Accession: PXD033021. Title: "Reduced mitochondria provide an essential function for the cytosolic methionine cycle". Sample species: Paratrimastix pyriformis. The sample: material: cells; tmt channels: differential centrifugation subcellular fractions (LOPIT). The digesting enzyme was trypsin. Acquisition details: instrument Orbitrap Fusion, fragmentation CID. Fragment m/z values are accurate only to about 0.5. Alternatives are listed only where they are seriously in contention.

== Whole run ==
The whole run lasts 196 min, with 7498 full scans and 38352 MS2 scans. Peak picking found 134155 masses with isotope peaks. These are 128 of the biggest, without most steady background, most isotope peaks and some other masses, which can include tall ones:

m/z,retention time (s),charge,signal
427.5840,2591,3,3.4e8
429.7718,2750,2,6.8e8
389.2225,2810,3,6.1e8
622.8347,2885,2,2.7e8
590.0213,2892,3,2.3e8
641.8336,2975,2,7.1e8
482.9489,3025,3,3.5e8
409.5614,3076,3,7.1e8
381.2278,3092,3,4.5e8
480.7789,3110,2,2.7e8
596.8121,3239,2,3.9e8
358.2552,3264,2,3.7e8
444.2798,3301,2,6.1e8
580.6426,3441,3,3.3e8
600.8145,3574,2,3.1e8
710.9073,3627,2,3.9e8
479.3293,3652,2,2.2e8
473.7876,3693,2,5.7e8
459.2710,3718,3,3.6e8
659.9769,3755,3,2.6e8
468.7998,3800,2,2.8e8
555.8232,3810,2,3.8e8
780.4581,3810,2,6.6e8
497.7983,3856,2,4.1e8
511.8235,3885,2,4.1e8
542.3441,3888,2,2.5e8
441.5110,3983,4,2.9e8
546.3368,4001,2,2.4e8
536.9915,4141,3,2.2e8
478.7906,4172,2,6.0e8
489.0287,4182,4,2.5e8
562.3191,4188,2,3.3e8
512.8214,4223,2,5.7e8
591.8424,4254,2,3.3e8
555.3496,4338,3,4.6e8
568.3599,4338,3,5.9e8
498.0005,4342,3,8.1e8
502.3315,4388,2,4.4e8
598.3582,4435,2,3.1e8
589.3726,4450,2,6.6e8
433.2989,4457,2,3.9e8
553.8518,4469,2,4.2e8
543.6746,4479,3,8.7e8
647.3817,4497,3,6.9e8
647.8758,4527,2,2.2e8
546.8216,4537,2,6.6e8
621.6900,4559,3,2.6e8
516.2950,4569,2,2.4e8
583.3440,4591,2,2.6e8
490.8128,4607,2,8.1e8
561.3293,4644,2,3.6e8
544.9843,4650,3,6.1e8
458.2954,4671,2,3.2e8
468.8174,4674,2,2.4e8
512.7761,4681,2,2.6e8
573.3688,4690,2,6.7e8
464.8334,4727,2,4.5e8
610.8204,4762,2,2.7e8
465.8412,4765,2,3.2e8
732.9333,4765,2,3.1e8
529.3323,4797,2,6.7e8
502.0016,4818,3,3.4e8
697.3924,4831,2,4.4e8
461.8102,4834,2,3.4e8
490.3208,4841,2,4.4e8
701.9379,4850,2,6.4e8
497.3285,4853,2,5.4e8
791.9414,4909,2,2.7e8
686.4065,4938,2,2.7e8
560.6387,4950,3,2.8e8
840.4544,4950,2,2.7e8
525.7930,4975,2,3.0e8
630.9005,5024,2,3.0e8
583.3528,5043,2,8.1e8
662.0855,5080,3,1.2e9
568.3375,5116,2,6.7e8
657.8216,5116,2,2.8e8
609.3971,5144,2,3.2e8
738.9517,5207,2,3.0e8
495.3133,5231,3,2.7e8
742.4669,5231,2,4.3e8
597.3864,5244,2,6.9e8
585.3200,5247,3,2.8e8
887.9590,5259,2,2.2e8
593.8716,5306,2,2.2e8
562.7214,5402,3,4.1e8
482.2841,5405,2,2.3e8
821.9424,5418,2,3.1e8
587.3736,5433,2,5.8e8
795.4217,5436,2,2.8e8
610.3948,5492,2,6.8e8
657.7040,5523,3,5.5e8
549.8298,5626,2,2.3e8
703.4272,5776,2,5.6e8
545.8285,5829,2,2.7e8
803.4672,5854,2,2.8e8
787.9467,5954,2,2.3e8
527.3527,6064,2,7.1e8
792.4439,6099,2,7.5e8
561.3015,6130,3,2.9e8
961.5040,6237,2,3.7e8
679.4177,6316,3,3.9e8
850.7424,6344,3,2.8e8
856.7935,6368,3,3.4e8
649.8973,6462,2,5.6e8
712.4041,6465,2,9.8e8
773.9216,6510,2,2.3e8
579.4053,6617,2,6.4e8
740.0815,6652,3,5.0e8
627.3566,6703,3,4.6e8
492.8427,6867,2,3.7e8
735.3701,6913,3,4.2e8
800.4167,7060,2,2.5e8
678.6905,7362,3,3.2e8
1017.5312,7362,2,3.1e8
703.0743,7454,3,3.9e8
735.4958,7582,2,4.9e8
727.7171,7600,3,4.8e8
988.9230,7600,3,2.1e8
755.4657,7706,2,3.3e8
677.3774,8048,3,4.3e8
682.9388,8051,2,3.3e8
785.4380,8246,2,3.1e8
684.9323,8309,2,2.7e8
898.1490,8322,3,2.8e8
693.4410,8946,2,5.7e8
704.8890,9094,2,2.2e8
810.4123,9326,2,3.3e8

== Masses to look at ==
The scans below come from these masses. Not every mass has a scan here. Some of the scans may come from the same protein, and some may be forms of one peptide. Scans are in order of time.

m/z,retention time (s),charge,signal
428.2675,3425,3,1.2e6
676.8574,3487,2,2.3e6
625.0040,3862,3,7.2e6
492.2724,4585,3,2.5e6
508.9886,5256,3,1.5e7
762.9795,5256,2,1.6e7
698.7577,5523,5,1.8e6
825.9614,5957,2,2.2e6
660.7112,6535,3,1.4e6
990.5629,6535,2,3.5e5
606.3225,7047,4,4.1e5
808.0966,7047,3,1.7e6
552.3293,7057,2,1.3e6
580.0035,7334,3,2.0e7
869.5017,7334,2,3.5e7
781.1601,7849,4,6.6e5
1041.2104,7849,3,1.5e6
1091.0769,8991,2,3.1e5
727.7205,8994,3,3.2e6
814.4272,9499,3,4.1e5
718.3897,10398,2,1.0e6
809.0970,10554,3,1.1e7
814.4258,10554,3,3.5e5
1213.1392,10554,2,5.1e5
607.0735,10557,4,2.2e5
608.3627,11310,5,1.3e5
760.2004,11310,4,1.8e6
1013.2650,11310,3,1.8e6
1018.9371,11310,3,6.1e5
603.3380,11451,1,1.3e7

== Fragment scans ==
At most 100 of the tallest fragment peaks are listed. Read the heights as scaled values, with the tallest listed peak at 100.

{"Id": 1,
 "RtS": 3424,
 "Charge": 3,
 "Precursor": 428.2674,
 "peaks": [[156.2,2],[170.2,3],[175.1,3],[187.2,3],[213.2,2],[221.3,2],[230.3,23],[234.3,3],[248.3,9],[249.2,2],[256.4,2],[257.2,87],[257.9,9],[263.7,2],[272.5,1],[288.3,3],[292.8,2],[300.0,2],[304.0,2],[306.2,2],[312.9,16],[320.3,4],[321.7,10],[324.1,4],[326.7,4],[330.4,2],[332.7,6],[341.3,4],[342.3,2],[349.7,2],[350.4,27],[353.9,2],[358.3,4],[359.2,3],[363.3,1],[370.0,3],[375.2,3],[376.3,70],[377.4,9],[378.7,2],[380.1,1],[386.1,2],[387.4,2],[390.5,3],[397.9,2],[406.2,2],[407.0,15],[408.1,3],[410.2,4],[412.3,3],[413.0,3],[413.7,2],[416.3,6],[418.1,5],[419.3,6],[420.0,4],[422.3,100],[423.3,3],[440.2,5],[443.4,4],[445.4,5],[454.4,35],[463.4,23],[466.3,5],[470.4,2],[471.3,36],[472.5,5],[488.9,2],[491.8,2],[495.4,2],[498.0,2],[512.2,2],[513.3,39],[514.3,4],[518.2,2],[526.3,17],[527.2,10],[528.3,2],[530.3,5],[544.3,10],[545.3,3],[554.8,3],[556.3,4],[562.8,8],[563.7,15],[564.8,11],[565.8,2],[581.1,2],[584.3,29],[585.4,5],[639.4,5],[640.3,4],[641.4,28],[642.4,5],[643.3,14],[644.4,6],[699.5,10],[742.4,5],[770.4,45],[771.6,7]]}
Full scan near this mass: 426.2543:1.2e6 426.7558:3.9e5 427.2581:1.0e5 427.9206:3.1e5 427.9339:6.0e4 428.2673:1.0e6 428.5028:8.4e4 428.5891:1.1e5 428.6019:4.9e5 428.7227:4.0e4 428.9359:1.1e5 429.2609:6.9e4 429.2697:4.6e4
Hits: {"(+229.16)-AGIIGEHK(+229.16)": "99%"}
From: Elongation factor 2 (PAPYR_8680, A0ABQ8UCI6)
Fragment matches:
422.3: prec-H2O³⁺
257.2: y2²⁺
376.3: y1
770.4: b6
513.3: y2
471.3: b3
454.4: b7²⁺
584.3: b4
641.4: b5
350.4: y4²⁺
463.4: y6²⁺
407.0: y5²⁺
699.5: y4
321.7: y3²⁺ or b5²⁺
377.4: y1+i
771.6: b6+i
585.4: b4+i
514.3: y2+i
491.8: y7²⁺

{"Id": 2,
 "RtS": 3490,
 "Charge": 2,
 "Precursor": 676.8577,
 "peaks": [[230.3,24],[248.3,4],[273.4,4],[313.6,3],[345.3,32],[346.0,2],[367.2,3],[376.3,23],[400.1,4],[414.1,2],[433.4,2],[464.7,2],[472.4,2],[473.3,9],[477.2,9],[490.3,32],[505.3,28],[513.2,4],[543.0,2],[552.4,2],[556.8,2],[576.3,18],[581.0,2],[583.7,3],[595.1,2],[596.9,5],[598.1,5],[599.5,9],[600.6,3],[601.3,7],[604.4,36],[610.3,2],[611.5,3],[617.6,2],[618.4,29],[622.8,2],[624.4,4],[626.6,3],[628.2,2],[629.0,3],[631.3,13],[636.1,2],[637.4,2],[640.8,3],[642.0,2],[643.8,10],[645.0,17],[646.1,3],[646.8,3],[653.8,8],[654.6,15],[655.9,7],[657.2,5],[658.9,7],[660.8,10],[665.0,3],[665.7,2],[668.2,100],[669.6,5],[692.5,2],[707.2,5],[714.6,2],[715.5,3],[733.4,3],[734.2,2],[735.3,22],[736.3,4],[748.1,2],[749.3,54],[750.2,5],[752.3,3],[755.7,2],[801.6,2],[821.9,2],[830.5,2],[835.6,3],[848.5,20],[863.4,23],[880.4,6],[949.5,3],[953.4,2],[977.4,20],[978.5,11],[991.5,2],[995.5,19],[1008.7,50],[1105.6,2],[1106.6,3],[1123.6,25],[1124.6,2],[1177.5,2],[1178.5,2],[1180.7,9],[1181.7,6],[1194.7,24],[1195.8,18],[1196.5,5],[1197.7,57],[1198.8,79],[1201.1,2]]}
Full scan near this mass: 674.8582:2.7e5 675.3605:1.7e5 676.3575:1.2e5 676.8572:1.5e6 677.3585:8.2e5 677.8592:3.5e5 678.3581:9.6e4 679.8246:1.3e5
Hits: {"(+229.16)-DC(+57.02)VMQNK(+229.16)": "99%"}
From: Elongation factor 2 (PAPYR_8680, A0ABQ8UCI6)
Fragment matches:
668.2: prec-H2O²⁺
749.3: y4
1008.7: y6
604.4: b3
490.3: y2
345.3: b1
618.4: y3
505.3: b2
376.3: y1
863.4: b5
735.3: b4
848.5: y5
977.4: b6
576.3: a3
978.5: b6+i
473.3: y2-NH3
477.2: a2
750.2: y4+i
736.3: b4+i
949.5: a6
991.5: y6-NH3

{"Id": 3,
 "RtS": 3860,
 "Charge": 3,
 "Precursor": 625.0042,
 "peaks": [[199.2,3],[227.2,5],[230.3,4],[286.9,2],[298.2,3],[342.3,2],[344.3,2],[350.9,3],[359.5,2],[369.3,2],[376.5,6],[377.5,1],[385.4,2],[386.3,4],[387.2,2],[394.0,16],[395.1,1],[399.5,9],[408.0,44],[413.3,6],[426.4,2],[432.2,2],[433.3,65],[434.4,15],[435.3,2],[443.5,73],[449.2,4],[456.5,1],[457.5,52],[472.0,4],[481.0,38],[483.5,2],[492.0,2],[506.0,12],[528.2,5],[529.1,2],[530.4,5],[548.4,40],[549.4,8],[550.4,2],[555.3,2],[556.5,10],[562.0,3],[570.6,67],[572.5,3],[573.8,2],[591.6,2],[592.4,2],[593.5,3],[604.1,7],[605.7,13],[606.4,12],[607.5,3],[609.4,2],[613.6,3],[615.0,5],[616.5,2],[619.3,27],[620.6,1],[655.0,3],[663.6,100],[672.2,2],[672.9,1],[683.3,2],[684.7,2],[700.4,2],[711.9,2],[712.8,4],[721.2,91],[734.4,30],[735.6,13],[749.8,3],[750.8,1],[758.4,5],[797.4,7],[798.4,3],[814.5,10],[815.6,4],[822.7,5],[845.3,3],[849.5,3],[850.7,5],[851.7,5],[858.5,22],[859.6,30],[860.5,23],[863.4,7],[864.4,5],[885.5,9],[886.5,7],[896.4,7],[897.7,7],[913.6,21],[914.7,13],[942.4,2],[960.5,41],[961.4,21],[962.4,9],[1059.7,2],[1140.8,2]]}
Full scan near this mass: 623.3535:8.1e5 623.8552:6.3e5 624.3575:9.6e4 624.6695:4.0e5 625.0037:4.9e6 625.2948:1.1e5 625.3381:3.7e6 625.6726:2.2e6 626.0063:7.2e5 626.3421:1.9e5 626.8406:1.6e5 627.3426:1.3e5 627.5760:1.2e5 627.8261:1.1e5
Hits: {"(+229.16)-RWQNVPEADDGK(+229.16)": "99%"}
From: Elongation factor 2 (PAPYR_8680, A0ABQ8UCI6)
Fragment matches:
663.6: b9²⁺
721.2: b10²⁺
570.6: b7²⁺
433.3: y2
457.5: b5²⁺
408.0: b4²⁺
960.5: y7
548.4: y3
481.0: y7²⁺
734.4: y5
619.3: prec-H2O³⁺
961.4: y7+i
913.6: b5
434.4: y2+i
914.7: b5+i
735.6: y5+i
605.7: b8²⁺
506.0: b6²⁺
814.5: b4
885.5: a5
549.4: y3+i
797.4: b4-NH3
863.4: y6
376.5: y1
864.4: y6+i
815.6: b4+i
386.3: b1
572.5: b2
798.4: b4-NH3+i
555.3: b2-NH3
377.5: y1+i

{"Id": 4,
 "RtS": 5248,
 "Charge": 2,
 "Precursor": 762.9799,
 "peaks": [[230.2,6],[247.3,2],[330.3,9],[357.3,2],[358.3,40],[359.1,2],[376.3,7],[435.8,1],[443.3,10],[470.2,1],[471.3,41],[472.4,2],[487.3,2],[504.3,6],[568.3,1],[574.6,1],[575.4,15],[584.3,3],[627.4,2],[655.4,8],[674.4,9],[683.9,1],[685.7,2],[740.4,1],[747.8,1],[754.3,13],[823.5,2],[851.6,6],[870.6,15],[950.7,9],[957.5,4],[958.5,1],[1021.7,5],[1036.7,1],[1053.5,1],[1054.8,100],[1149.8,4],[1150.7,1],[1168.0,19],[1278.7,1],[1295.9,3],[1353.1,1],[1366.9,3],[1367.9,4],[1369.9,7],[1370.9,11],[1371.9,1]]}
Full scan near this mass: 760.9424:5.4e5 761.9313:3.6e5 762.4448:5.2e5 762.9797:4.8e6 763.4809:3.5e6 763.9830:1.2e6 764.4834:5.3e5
Hits: {"(+229.16)-QLPSPVVAQK(+229.16)": "99%"}
From: Elongation factor 2 (PAPYR_8680, A0ABQ8UCI6)
Fragment matches:
1054.8: y8
471.3: b2
358.3: b1
1168.0: y9
870.6: y6
575.4: y3
754.3: prec-H2O²⁺
443.3: a2
950.7: b7
330.3: a1
674.4: y4
655.4: b4
376.3: y1
504.3: y2
851.6: b6
1021.7: b8
957.5: y7
584.3: y9²⁺
359.1: b1+i
627.4: a4
472.4: b2+i
958.5: y7+i

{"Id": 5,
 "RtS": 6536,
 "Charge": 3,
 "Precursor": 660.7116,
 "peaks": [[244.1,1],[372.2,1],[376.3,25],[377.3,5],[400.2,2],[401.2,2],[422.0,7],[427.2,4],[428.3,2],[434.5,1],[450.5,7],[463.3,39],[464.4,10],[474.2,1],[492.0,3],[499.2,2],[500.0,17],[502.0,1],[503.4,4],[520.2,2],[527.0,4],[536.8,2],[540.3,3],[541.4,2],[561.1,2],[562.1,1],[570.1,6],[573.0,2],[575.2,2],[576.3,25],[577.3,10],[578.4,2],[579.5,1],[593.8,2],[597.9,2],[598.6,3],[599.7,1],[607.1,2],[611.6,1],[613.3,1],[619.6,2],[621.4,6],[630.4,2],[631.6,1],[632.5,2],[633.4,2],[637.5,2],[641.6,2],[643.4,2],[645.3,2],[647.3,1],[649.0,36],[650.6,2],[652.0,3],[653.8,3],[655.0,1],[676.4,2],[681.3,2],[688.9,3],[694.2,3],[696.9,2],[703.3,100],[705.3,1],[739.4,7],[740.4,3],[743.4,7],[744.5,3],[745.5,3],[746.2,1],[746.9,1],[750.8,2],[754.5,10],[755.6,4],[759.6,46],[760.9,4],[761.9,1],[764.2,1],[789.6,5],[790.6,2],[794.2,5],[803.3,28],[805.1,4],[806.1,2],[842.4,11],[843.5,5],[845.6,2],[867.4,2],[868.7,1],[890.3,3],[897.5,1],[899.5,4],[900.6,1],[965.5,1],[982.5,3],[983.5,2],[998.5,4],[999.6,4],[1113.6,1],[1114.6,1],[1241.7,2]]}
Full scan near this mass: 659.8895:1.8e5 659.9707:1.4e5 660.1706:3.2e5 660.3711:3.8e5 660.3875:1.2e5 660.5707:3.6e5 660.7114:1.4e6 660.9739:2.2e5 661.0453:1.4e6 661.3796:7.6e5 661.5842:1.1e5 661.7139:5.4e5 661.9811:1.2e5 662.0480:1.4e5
Hits: {"(+229.16)-GNTAGLVGVDQYISK(+229.16)": "99%"}
From: Elongation factor 2 (PAPYR_8680, A0ABQ8UCI6)
Fragment matches:
703.3: b12²⁺
759.6: b13²⁺
463.3: y2
803.3: b14²⁺
576.3: y3
376.3: y1
500.0: b9²⁺
842.4: b7
577.3: y3+i
464.4: y2+i
739.4: y4
743.4: b6
621.4: b11²⁺
843.5: b7+i
377.3: y1+i
899.5: b8
998.5: b9
744.5: b6+i
740.4: y4+i
982.5: y6
630.4: b5
1241.7: b11
900.6: b8+i

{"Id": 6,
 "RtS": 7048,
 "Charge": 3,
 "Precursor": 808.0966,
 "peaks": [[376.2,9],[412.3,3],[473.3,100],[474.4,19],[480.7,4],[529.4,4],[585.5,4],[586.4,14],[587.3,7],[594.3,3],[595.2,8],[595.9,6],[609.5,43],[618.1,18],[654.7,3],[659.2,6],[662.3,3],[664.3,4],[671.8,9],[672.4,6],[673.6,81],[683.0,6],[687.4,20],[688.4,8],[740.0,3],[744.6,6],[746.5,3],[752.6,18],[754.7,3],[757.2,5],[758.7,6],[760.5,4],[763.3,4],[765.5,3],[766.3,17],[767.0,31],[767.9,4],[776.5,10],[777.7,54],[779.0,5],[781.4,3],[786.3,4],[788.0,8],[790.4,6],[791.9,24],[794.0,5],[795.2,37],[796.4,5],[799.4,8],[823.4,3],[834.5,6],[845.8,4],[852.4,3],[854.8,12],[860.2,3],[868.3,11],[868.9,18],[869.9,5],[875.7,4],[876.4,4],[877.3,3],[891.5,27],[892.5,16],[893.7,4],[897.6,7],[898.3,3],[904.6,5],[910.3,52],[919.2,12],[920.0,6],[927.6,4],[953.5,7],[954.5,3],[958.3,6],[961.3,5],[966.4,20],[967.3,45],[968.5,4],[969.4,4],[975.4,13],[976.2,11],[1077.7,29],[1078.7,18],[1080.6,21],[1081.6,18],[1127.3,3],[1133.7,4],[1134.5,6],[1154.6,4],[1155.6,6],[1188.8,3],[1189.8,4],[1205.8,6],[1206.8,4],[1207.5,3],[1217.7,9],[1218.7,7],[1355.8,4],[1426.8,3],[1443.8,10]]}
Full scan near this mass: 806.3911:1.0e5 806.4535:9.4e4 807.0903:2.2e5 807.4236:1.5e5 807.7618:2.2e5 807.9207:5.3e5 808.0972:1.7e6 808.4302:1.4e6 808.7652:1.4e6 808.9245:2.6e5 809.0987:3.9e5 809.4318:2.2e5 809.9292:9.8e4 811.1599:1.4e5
Hits: {"(+229.16)-GTAC(+57.02)FGSGLHQWGFTIPK(+229.16)": "99%"}
From: Elongation factor 2 (PAPYR_8680, A0ABQ8UCI6)
Fragment matches:
473.3: y2
673.6: b11²⁺
910.3: b7
967.3: b8
609.5: b10²⁺
795.2: b13²⁺
1077.7: y7
891.5: y6
791.9: y12-NH3²⁺ or y12-H2O²⁺
1080.6: b9
966.4: b16-H2O²⁺
687.4: y4
474.4: y2+i
1078.7: y7+i
766.3: b5 or b12²⁺
892.5: y6+i
586.4: y3
975.4: b16²⁺
919.2: b15²⁺
868.3: b14²⁺
671.8: y9²⁺
376.2: y1
1217.7: b10
688.4: y4+i
1218.7: b10+i
834.5: y5
1205.8: y8
1206.8: y8+i
968.5: b8+i
823.4: b6

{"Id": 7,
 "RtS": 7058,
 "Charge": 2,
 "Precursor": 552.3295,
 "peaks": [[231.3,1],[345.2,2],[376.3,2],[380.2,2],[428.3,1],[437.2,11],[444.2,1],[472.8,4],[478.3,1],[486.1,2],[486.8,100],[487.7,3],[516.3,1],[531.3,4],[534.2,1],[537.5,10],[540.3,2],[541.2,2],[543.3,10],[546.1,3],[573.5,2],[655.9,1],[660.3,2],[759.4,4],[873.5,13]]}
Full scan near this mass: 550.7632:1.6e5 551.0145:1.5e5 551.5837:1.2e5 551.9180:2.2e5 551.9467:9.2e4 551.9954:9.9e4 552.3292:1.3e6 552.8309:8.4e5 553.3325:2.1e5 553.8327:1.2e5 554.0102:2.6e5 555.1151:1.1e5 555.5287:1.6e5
Hits: {"(+229.16)-TIESVNVL": "99%"}
From: Elongation factor 2 (PAPYR_8680, A0ABQ8UCI6)
Fragment matches:
873.5: b6
543.3: prec-H2O²⁺
531.3: y5
759.4: b5
345.2: y3

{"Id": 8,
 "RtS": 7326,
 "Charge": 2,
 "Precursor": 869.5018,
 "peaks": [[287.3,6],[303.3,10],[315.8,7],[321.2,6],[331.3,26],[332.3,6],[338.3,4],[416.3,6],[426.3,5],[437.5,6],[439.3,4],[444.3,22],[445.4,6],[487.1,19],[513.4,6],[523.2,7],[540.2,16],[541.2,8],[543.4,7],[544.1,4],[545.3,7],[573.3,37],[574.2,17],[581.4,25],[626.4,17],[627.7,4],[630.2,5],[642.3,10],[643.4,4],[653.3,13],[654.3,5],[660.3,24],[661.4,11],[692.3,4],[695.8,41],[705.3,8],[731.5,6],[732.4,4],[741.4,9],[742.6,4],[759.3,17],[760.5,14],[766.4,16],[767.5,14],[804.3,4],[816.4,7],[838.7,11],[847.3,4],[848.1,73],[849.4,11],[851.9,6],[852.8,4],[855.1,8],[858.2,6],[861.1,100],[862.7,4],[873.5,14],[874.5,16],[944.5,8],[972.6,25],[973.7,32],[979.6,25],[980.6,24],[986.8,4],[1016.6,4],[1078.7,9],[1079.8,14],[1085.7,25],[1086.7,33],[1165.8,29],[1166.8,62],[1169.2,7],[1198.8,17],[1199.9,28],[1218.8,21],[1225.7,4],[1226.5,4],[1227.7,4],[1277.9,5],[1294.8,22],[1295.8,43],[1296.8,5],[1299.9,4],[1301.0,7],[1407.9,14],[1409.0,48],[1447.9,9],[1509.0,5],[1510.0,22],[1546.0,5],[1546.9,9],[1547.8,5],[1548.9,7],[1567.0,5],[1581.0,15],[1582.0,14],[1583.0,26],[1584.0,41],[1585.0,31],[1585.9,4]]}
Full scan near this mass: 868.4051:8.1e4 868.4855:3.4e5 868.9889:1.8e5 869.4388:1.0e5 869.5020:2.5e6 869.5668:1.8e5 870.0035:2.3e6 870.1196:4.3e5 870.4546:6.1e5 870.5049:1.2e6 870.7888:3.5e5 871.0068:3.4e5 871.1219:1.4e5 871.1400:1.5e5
Against scan 7, this peptide measures about 634.34 Da heavier. Recurring here: scan 7's b5 and b6. Moved by the same mass: scan 7's y3 to 979.6 (y8 here), y5 to 1165.8 (y10 here).
Hits: {"(+229.16)-TIESVNVLITTYR": "99%"}
From: Elongation factor 2 (PAPYR_8680, A0ABQ8UCI6)
Fragment matches:
573.3: b3
1165.8: y10
331.3: b1
1085.7: b8
979.6: y8
972.6: b7
660.3: b4
1294.8: y11
444.3: b2
574.2: b3+i
1198.8: b9
759.3: b5
766.4: y6
540.2: y4
1407.9: y12
873.5: b6
653.3: y5
661.4: b4+i
642.3: b4-H2O
303.3: a1
741.4: b5-H2O
1546.9: b12-NH3
1078.7: y9
541.2: y4+i
523.2: y4-NH3
545.3: a3
731.5: a5
416.3: a2
445.4: b2+i
321.2: y2-NH3
654.3: y5+i
426.3: b2-H2O
1547.8: b12-NH3+i
1546.0: b12-H2O
439.3: y3
1299.9: b10
742.6: b5-H2O+i
643.4: b4-H2O+i
338.3: y2

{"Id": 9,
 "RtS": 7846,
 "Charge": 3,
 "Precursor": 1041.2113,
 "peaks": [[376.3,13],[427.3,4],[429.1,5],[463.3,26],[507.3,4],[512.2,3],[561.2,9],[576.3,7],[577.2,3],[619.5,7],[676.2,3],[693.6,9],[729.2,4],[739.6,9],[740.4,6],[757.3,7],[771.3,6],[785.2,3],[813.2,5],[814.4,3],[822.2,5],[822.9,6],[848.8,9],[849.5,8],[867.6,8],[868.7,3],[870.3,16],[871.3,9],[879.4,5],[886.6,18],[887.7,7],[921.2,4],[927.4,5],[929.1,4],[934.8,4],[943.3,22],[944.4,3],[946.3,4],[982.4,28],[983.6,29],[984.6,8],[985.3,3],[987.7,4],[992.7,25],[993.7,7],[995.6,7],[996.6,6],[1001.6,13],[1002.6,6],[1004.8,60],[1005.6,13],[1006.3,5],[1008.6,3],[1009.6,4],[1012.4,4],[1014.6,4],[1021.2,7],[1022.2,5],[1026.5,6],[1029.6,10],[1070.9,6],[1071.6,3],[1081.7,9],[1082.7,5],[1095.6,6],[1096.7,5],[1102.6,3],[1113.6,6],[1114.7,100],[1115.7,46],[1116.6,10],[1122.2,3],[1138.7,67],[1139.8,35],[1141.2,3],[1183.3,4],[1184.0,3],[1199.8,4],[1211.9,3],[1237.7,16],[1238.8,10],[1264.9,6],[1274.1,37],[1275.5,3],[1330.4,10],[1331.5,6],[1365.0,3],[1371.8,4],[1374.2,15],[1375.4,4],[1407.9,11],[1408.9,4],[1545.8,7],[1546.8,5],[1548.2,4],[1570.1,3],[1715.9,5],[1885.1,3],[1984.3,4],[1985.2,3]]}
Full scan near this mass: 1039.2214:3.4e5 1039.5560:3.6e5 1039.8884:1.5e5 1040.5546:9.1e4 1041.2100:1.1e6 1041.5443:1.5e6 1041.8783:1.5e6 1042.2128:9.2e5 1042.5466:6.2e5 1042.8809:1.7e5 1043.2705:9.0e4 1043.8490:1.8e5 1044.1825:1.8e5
Compared with scan 5, the neutral mass is about 1141.50 Da heavier. Recurring here: that scan's y1, y2, y4 and y6. Shifted by that mass, divided by the ion's charge: scan 5's b6 to 1885.1 (b16 here), b12²⁺ to 1274.1 (b22²⁺ here), b13²⁺ to 1330.4 (b23²⁺ here).
Hits: {"(+229.16)-TTEPVEDIPC(+57.02)GNTAGLVGVDQYISK(+229.16)": "99%"}
From: Elongation factor 2 (PAPYR_8680, A0ABQ8UCI6)
Fragment matches:
1114.7: b8
1138.7: y8
1004.8: y17²⁺
1115.7: b8+i
1274.1: b22²⁺
1139.8: y8+i
983.6: b7-H2O or b17-H2O²⁺
982.4: y6
463.3: y2
992.7: b17²⁺
943.3: b16²⁺
886.6: b6
1237.7: y9
376.3: y1
1001.6: b7
1407.9: y11
1238.8: y9+i
1330.4: b23²⁺
1081.7: y7
739.6: y4
867.6: y5
887.7: b6+i
1021.2: b18²⁺
619.5: y9²⁺
1002.6: b7+i
1082.7: y7+i
1408.9: y11+i
1371.8: b10
868.7: y5+i
1885.1: b16

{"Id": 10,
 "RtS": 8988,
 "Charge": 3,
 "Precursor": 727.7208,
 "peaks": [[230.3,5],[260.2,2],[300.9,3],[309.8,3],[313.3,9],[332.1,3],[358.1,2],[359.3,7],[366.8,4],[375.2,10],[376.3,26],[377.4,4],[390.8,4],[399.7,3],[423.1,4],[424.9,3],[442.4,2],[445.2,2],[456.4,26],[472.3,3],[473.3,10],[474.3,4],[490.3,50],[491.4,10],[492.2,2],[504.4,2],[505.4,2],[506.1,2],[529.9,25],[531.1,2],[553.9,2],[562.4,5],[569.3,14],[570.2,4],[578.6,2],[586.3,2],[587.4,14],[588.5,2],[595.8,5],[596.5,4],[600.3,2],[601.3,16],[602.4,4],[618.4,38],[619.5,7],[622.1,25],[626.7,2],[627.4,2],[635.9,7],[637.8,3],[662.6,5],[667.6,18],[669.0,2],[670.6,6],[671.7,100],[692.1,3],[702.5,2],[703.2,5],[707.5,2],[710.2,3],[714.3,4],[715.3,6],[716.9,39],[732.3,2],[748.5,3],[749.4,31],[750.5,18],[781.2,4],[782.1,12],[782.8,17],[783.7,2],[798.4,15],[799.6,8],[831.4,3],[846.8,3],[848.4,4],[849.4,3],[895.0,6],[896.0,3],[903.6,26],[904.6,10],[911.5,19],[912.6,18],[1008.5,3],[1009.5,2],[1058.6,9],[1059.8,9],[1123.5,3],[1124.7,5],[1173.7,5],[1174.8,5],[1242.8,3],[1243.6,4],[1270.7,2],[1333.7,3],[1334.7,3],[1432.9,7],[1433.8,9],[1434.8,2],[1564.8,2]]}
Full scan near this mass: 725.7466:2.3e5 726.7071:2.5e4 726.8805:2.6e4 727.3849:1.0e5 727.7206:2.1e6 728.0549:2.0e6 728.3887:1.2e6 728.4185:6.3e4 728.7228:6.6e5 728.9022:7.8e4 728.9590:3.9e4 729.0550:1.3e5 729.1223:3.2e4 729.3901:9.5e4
Compared with scan 2, this peptide measures about 828.44 Da heavier. Shared peaks include scan 2's y1, y2, y3, y4, y5 and y6. Shifted by that mass: scan 2's b1 to 1173.7 (b8 here), b2 to 1333.7 (b9 here), b3 to 1432.9 (b10 here).
Hits: {"(+229.16)-EPITQIFDC(+57.02)VMQNK(+229.16)": "99%"}
From: Elongation factor 2 (PAPYR_8680, A0ABQ8UCI6)
Fragment matches:
490.3: y2
716.9: b10²⁺
618.4: y3
749.4: y4
456.4: b2
903.6: b13²⁺
376.3: y1
529.9: b7²⁺
911.5: b6
667.6: b9²⁺
750.5: y4+i
782.8: b11²⁺
601.3: y3-NH3
798.4: b5
569.3: b3
587.4: b8²⁺
473.3: y2-NH3
375.2: y4²⁺
491.4: y2+i
1058.6: b7
799.6: b5+i
619.5: y3+i
635.9: y8²⁺
1432.9: b10
562.4: y7²⁺
1173.7: b8
1174.8: b8+i
848.4: y5
602.4: y3-NH3+i
570.2: b3+i
377.4: y1+i
474.3: y2-NH3+i
1123.5: y7
831.4: y5-NH3
309.8: y3²⁺
1333.7: b9
1008.5: y6
424.9: y5²⁺
1009.5: y6+i

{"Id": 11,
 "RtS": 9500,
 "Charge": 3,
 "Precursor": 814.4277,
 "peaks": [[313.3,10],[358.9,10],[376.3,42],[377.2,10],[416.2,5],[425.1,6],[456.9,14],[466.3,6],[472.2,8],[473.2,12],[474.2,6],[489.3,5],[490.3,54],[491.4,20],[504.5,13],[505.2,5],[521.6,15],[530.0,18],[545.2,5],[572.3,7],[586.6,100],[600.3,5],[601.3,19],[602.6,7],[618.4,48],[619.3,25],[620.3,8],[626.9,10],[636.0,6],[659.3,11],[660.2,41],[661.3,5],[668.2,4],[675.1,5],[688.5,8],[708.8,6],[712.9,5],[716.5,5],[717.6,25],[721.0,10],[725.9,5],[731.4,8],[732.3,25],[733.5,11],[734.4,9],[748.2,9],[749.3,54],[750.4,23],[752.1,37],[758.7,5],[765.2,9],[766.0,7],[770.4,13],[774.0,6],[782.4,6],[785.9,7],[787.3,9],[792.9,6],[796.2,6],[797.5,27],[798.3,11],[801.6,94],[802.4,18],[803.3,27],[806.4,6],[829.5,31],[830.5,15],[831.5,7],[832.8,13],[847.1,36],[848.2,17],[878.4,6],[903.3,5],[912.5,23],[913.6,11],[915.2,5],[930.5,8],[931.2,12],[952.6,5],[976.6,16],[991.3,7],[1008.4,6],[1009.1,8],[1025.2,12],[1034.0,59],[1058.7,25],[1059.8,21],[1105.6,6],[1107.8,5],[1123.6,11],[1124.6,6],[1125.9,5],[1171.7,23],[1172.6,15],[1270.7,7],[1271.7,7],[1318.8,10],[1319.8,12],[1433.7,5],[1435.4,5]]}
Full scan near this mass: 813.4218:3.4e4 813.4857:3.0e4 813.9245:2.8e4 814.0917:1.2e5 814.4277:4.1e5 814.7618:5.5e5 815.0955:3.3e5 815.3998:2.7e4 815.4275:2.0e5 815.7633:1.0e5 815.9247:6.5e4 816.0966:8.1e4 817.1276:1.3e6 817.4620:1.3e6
Against scan 10, this peptide measures about 260.12 Da heavier. Recurring here: that scan's y1, y3, y4, y6, y7 and y8²⁺. Shifted by that mass: scan 10's b2 to 716.5 (b4 here), b3 to 829.5 (b5 here), b5 to 1058.7 (b7 here), b6 to 1171.7 (b8 here), b7 to 1318.8 (b9 here).
Hits: {"(+229.16)-IM(+15.99)EPITQIFDC(+57.02)VMQNK(+229.16)": "99%"}
From: Elongation factor 2 (PAPYR_8680, A0ABQ8UCI6)
Fragment matches:
586.6: b8²⁺
749.3: y4
490.3: y2 or b2
618.4: y3
376.3: y1
660.2: b9²⁺
847.1: b12²⁺
829.5: b5
797.5: b11²⁺
717.6: b10²⁺
1058.7: b7
912.5: b6-H2O or b13²⁺
750.4: y4+i
1171.7: b8
1059.8: b7+i
601.3: b3-H2O or y3-NH3
976.6: y14²⁺ or b14²⁺
1172.6: b8+i
473.2: y2-NH3 or b2-NH3
1123.6: y7
377.2: y1+i
1318.8: b9
626.9: y8-H2O²⁺
930.5: b6
731.4: y4-H2O
1270.7: y8
636.0: y8²⁺
1008.4: y6
1105.6: y7-H2O
1124.6: y7+i
1433.7: b10
716.5: b4

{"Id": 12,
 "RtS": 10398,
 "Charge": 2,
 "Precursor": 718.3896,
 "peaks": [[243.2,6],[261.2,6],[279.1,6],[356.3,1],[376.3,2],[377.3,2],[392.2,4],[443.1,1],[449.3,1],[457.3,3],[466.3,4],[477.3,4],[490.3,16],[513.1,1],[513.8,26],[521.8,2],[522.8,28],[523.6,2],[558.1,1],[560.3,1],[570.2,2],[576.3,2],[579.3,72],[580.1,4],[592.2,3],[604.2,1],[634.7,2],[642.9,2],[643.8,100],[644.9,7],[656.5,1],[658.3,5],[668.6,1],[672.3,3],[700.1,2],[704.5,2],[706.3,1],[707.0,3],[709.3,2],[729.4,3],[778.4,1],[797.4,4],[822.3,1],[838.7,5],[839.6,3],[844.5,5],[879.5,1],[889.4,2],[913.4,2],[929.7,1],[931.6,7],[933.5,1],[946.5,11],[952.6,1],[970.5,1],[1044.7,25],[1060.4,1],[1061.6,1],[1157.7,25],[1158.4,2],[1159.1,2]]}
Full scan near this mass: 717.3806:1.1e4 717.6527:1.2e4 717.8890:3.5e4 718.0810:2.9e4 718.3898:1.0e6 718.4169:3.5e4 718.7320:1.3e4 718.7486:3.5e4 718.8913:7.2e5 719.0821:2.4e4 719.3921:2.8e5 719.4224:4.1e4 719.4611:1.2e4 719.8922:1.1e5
Hits: {"(+229.16)-FIPAADSLLEM": "99%"}
From: Elongation factor 2 (PAPYR_8680, A0ABQ8UCI6)
Fragment matches:
1044.7: b8
1157.7: b9
490.3: b2
946.5: y9
931.6: b7
279.1: y2
261.2: y2-H2O
658.3: b4
844.5: b6
392.2: y3
729.4: b5

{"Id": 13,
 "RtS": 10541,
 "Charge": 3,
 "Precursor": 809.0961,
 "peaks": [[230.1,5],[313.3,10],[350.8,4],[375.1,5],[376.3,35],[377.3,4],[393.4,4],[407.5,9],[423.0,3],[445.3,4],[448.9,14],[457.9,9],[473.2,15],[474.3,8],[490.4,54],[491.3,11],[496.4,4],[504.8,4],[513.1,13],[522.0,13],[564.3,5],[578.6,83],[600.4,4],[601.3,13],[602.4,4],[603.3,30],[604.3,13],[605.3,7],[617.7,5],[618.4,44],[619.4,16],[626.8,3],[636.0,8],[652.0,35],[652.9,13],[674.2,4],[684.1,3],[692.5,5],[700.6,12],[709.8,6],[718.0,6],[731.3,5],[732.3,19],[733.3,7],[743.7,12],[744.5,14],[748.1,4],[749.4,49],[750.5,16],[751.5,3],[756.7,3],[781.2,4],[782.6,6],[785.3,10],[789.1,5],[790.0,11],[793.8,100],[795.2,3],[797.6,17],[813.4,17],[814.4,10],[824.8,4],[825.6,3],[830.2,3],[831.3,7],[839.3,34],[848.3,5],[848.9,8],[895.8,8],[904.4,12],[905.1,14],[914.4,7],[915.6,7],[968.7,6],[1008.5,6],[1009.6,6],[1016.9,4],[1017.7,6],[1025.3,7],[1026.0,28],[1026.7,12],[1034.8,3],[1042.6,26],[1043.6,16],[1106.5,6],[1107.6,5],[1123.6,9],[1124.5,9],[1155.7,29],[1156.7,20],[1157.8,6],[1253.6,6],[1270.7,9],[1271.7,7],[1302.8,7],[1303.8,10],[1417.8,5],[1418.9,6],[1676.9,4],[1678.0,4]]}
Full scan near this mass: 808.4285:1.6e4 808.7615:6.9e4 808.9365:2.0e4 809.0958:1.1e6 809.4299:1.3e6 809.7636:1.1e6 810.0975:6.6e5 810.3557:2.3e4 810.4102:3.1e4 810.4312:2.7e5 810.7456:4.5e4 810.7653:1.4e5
Compared with scan 11, the neutral mass is about 15.99 Da lighter. Shared peaks include that scan's y1, y3, y4, y6, y7, y8 and y8²⁺. Moved by the same mass, divided by the ion's charge: that scan's b5 to 813.4, b7 to 1042.6, b8 to 1155.7, b8²⁺ to 578.6, b9 to 1302.8.
Hits: {"(+229.16)-IMEPITQIFDC(+57.02)VMQNK(+229.16)": "99%"}
From: Elongation factor 2 (PAPYR_8680, A0ABQ8UCI6)
Fragment matches:
578.6: b8²⁺
490.4: y2
749.4: y4
618.4: y3
652.0: b9²⁺
376.3: y1
839.3: b12²⁺
603.3: b3
1155.7: b8
1042.6: b7
1156.7: b8+i
813.4: b5
750.5: y4+i
619.4: y3+i
1043.6: b7+i
473.2: y2-NH3
604.3: b3+i
601.3: y3-NH3
522.0: b7²⁺
904.4: b13²⁺
700.6: b10-H2O²⁺
491.3: y2+i
814.4: b5+i
457.9: b6²⁺
407.5: b5²⁺
1123.6: y7
1270.7: y8
636.0: y8²⁺
1271.7: y8+i
1302.8: b9
1008.5: y6
1106.5: y7-NH3
968.7: b14²⁺
1253.6: y8-NH3
692.5: y9²⁺
1107.6: y7-NH3+i
1417.8: b10
377.3: y1+i
1678.0: b12+i
602.4: y3-NH3+i
600.4: y3-H2O
504.8: y6²⁺
1676.9: b12
626.8: y8-H2O²⁺

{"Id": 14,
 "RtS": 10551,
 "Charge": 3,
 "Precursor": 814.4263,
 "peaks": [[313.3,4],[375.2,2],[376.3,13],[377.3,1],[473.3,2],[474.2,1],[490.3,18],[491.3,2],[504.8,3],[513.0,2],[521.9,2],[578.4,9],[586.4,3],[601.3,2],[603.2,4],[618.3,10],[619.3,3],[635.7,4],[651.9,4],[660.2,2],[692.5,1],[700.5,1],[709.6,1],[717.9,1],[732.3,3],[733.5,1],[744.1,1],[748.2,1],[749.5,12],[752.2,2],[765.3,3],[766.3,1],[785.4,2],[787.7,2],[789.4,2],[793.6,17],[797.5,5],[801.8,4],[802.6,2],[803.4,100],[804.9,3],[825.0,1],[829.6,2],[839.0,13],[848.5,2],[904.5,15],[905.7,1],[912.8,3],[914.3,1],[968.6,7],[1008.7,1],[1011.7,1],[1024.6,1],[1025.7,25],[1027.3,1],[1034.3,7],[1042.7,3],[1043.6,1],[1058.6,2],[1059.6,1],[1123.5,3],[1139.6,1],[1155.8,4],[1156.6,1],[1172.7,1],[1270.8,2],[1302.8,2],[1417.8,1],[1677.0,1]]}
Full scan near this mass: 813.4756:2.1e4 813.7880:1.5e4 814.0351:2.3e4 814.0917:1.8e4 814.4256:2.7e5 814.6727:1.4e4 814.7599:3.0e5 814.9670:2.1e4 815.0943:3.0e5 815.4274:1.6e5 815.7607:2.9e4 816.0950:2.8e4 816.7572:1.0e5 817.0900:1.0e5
Relative to scan 13, this peptide measures about 15.99 Da heavier. The peaks in common include scan 13's b7, b8, b8²⁺, b9²⁺, b12²⁺, y1, y2 and y3. Shifted by that mass, divided by the ion's charge: that scan's b13²⁺ to 912.8, y4 to 765.3.
Hits: {"(+229.16)-IMEPITQIFDC(+57.02)VM(+15.99)QNK(+229.16)": "99%"}
From: Elongation factor 2 (PAPYR_8680, A0ABQ8UCI6)
Fragment matches:
1025.7: b7-NH3
490.3: y2
839.0: b12²⁺
376.3: y1
618.3: y3
578.4: b8²⁺
651.9: b9²⁺
603.2: b3
1155.8: b8
1042.7: b7
912.8: b13²⁺
765.3: y4
619.3: y3+i
473.3: y2-NH3
601.3: y3-NH3
789.4: b11²⁺
491.3: y2+i
1156.6: b8+i
766.3: y4+i
377.3: y1+i
1043.6: b7+i

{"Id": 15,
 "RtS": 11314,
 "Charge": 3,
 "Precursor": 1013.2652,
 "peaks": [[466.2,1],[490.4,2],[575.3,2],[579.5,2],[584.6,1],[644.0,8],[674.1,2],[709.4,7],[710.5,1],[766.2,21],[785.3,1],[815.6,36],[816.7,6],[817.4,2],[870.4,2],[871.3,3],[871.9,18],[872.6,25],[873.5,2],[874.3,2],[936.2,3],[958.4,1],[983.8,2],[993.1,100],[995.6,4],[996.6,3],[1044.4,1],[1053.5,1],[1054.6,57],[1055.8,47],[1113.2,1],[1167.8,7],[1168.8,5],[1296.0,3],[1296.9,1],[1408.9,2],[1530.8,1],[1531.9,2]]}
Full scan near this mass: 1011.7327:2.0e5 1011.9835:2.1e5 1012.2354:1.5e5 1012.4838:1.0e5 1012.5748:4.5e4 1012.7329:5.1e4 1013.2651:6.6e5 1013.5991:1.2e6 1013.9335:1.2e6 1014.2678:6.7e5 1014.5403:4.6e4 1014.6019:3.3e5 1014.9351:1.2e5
Relative to scan 4, this peptide measures about 1512.83 Da heavier. Shared peaks include that scan's y3, y8 and y9.
Hits: {"(+229.16)-FIPAADSLLEMIVLQLPSPVVAQK(+229.16)": "90%"}
From: Elongation factor 2 (PAPYR_8680, A0ABQ8UCI6)
Fragment matches:
993.1: b16²⁺
1054.6: y8
815.6: b13²⁺
766.2: b12²⁺
871.9: b14²⁺
644.0: b10²⁺
709.4: b11²⁺
1167.8: y9
1168.8: y9+i
1296.0: y10
936.2: b15²⁺
575.3: y3
490.4: b2
1531.9: b12+i
1296.9: y10+i
1530.8: b12

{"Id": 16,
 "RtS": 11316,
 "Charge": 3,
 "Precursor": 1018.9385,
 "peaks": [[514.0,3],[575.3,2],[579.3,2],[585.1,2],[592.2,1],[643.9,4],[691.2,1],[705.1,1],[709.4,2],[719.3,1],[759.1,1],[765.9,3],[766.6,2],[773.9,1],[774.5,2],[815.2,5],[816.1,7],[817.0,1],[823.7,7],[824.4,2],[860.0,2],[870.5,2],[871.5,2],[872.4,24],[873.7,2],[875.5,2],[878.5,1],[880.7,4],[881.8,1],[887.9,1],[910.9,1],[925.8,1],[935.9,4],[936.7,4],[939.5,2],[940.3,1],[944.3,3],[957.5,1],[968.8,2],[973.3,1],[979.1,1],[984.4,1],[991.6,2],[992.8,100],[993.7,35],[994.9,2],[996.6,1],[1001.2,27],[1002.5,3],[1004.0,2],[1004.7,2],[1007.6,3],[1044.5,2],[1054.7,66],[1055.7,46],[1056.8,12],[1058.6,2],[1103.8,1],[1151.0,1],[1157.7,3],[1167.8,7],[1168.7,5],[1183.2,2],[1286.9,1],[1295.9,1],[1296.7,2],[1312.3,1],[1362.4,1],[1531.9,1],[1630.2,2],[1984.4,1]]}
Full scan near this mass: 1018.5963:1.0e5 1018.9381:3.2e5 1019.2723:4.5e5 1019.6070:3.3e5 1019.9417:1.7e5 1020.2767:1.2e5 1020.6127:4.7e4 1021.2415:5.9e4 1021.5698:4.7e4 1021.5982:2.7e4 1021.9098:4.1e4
Hits: {"(+229.16)-FIPAADSLLEM(+15.99)IVLQLPSPVVAQK(+229.16) selected as M+1": "85%", "(+229.16)-FIPAADSLLEM(+15.99)IVLQ(+0.98)LPSPVVAQK(+229.16)": "5%"}
Deamidation and a 13C precursor both add about 1 Da.
From: Elongation factor 2 (PAPYR_8680, A0ABQ8UCI6)
Fragment matches for the first candidate:
1054.7: y8
1055.7: y8+i
1167.8: y9
823.7: b13²⁺
1168.7: y9+i
643.9: b10²⁺
944.3: b15²⁺
1157.7: b9
1044.5: b8
870.5: y6

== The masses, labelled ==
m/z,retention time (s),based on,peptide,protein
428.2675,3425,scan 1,(+229.16)-AGIIGEHK(+229.16),Elongation factor 2 (A0ABQ8UCI6)
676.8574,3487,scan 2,(+229.16)-DC(+57.02)VMQNK(+229.16),Elongation factor 2 (A0ABQ8UCI6)
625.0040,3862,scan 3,(+229.16)-RWQNVPEADDGK(+229.16),Elongation factor 2 (A0ABQ8UCI6)
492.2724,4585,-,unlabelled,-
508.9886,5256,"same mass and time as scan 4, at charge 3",(+229.16)-QLPSPVVAQK(+229.16),Elongation factor 2 (A0ABQ8UCI6)
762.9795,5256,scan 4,(+229.16)-QLPSPVVAQK(+229.16),Elongation factor 2 (A0ABQ8UCI6)
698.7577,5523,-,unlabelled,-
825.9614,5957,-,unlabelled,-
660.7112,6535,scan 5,(+229.16)-GNTAGLVGVDQYISK(+229.16),Elongation factor 2 (A0ABQ8UCI6)
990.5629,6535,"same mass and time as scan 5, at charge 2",(+229.16)-GNTAGLVGVDQYISK(+229.16),Elongation factor 2 (A0ABQ8UCI6)
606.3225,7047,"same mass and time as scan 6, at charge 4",(+229.16)-GTAC(+57.02)FGSGLHQWGFTIPK(+229.16),Elongation factor 2 (A0ABQ8UCI6)
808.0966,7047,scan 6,(+229.16)-GTAC(+57.02)FGSGLHQWGFTIPK(+229.16),Elongation factor 2 (A0ABQ8UCI6)
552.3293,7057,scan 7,(+229.16)-TIESVNVL,Elongation factor 2 (A0ABQ8UCI6)
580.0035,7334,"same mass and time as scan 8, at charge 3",(+229.16)-TIESVNVLITTYR,Elongation factor 2 (A0ABQ8UCI6)
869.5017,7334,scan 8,(+229.16)-TIESVNVLITTYR,Elongation factor 2 (A0ABQ8UCI6)
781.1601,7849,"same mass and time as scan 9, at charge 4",(+229.16)-TTEPVEDIPC(+57.02)GNTAGLVGVDQYISK(+229.16),Elongation factor 2 (A0ABQ8UCI6)
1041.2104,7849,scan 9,(+229.16)-TTEPVEDIPC(+57.02)GNTAGLVGVDQYISK(+229.16),Elongation factor 2 (A0ABQ8UCI6)
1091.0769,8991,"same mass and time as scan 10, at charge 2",(+229.16)-EPITQIFDC(+57.02)VMQNK(+229.16),Elongation factor 2 (A0ABQ8UCI6)
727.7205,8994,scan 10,(+229.16)-EPITQIFDC(+57.02)VMQNK(+229.16),Elongation factor 2 (A0ABQ8UCI6)
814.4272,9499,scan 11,(+229.16)-IM(+15.99)EPITQIFDC(+57.02)VMQNK(+229.16),Elongation factor 2 (A0ABQ8UCI6)
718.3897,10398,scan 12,(+229.16)-FIPAADSLLEM,Elongation factor 2 (A0ABQ8UCI6)
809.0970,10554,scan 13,(+229.16)-IMEPITQIFDC(+57.02)VMQNK(+229.16),Elongation factor 2 (A0ABQ8UCI6)
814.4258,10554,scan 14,(+229.16)-IMEPITQIFDC(+57.02)VM(+15.99)QNK(+229.16),Elongation factor 2 (A0ABQ8UCI6)
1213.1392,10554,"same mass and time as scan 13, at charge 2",(+229.16)-IMEPITQIFDC(+57.02)VMQNK(+229.16),Elongation factor 2 (A0ABQ8UCI6)
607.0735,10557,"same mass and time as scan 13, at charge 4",(+229.16)-IMEPITQIFDC(+57.02)VMQNK(+229.16),Elongation factor 2 (A0ABQ8UCI6)
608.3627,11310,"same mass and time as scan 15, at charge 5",(+229.16)-FIPAADSLLEMIVLQLPSPVVAQK(+229.16),Elongation factor 2 (A0ABQ8UCI6)
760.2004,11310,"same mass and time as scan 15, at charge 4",(+229.16)-FIPAADSLLEMIVLQLPSPVVAQK(+229.16),Elongation factor 2 (A0ABQ8UCI6)
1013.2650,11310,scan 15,(+229.16)-FIPAADSLLEMIVLQLPSPVVAQK(+229.16),Elongation factor 2 (A0ABQ8UCI6)
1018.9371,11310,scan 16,(+229.16)-FIPAADSLLEM(+15.99)IVLQLPSPVVAQK(+229.16) selected as M+1,Elongation factor 2 (A0ABQ8UCI6)
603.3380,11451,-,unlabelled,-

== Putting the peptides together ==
- Scans 1, 2, 3, 4, 5, 6, 7, 8, 9, 10, 11, 12, 13, 14, 15 and 16: 13 peptides of Elongation factor 2 (PAPYR_8680, A0ABQ8UCI6). These scans cover residues 112-119, 242-254, 268-285, 317-328, 338-353, 388-411 and 501-525 of its 902 residues.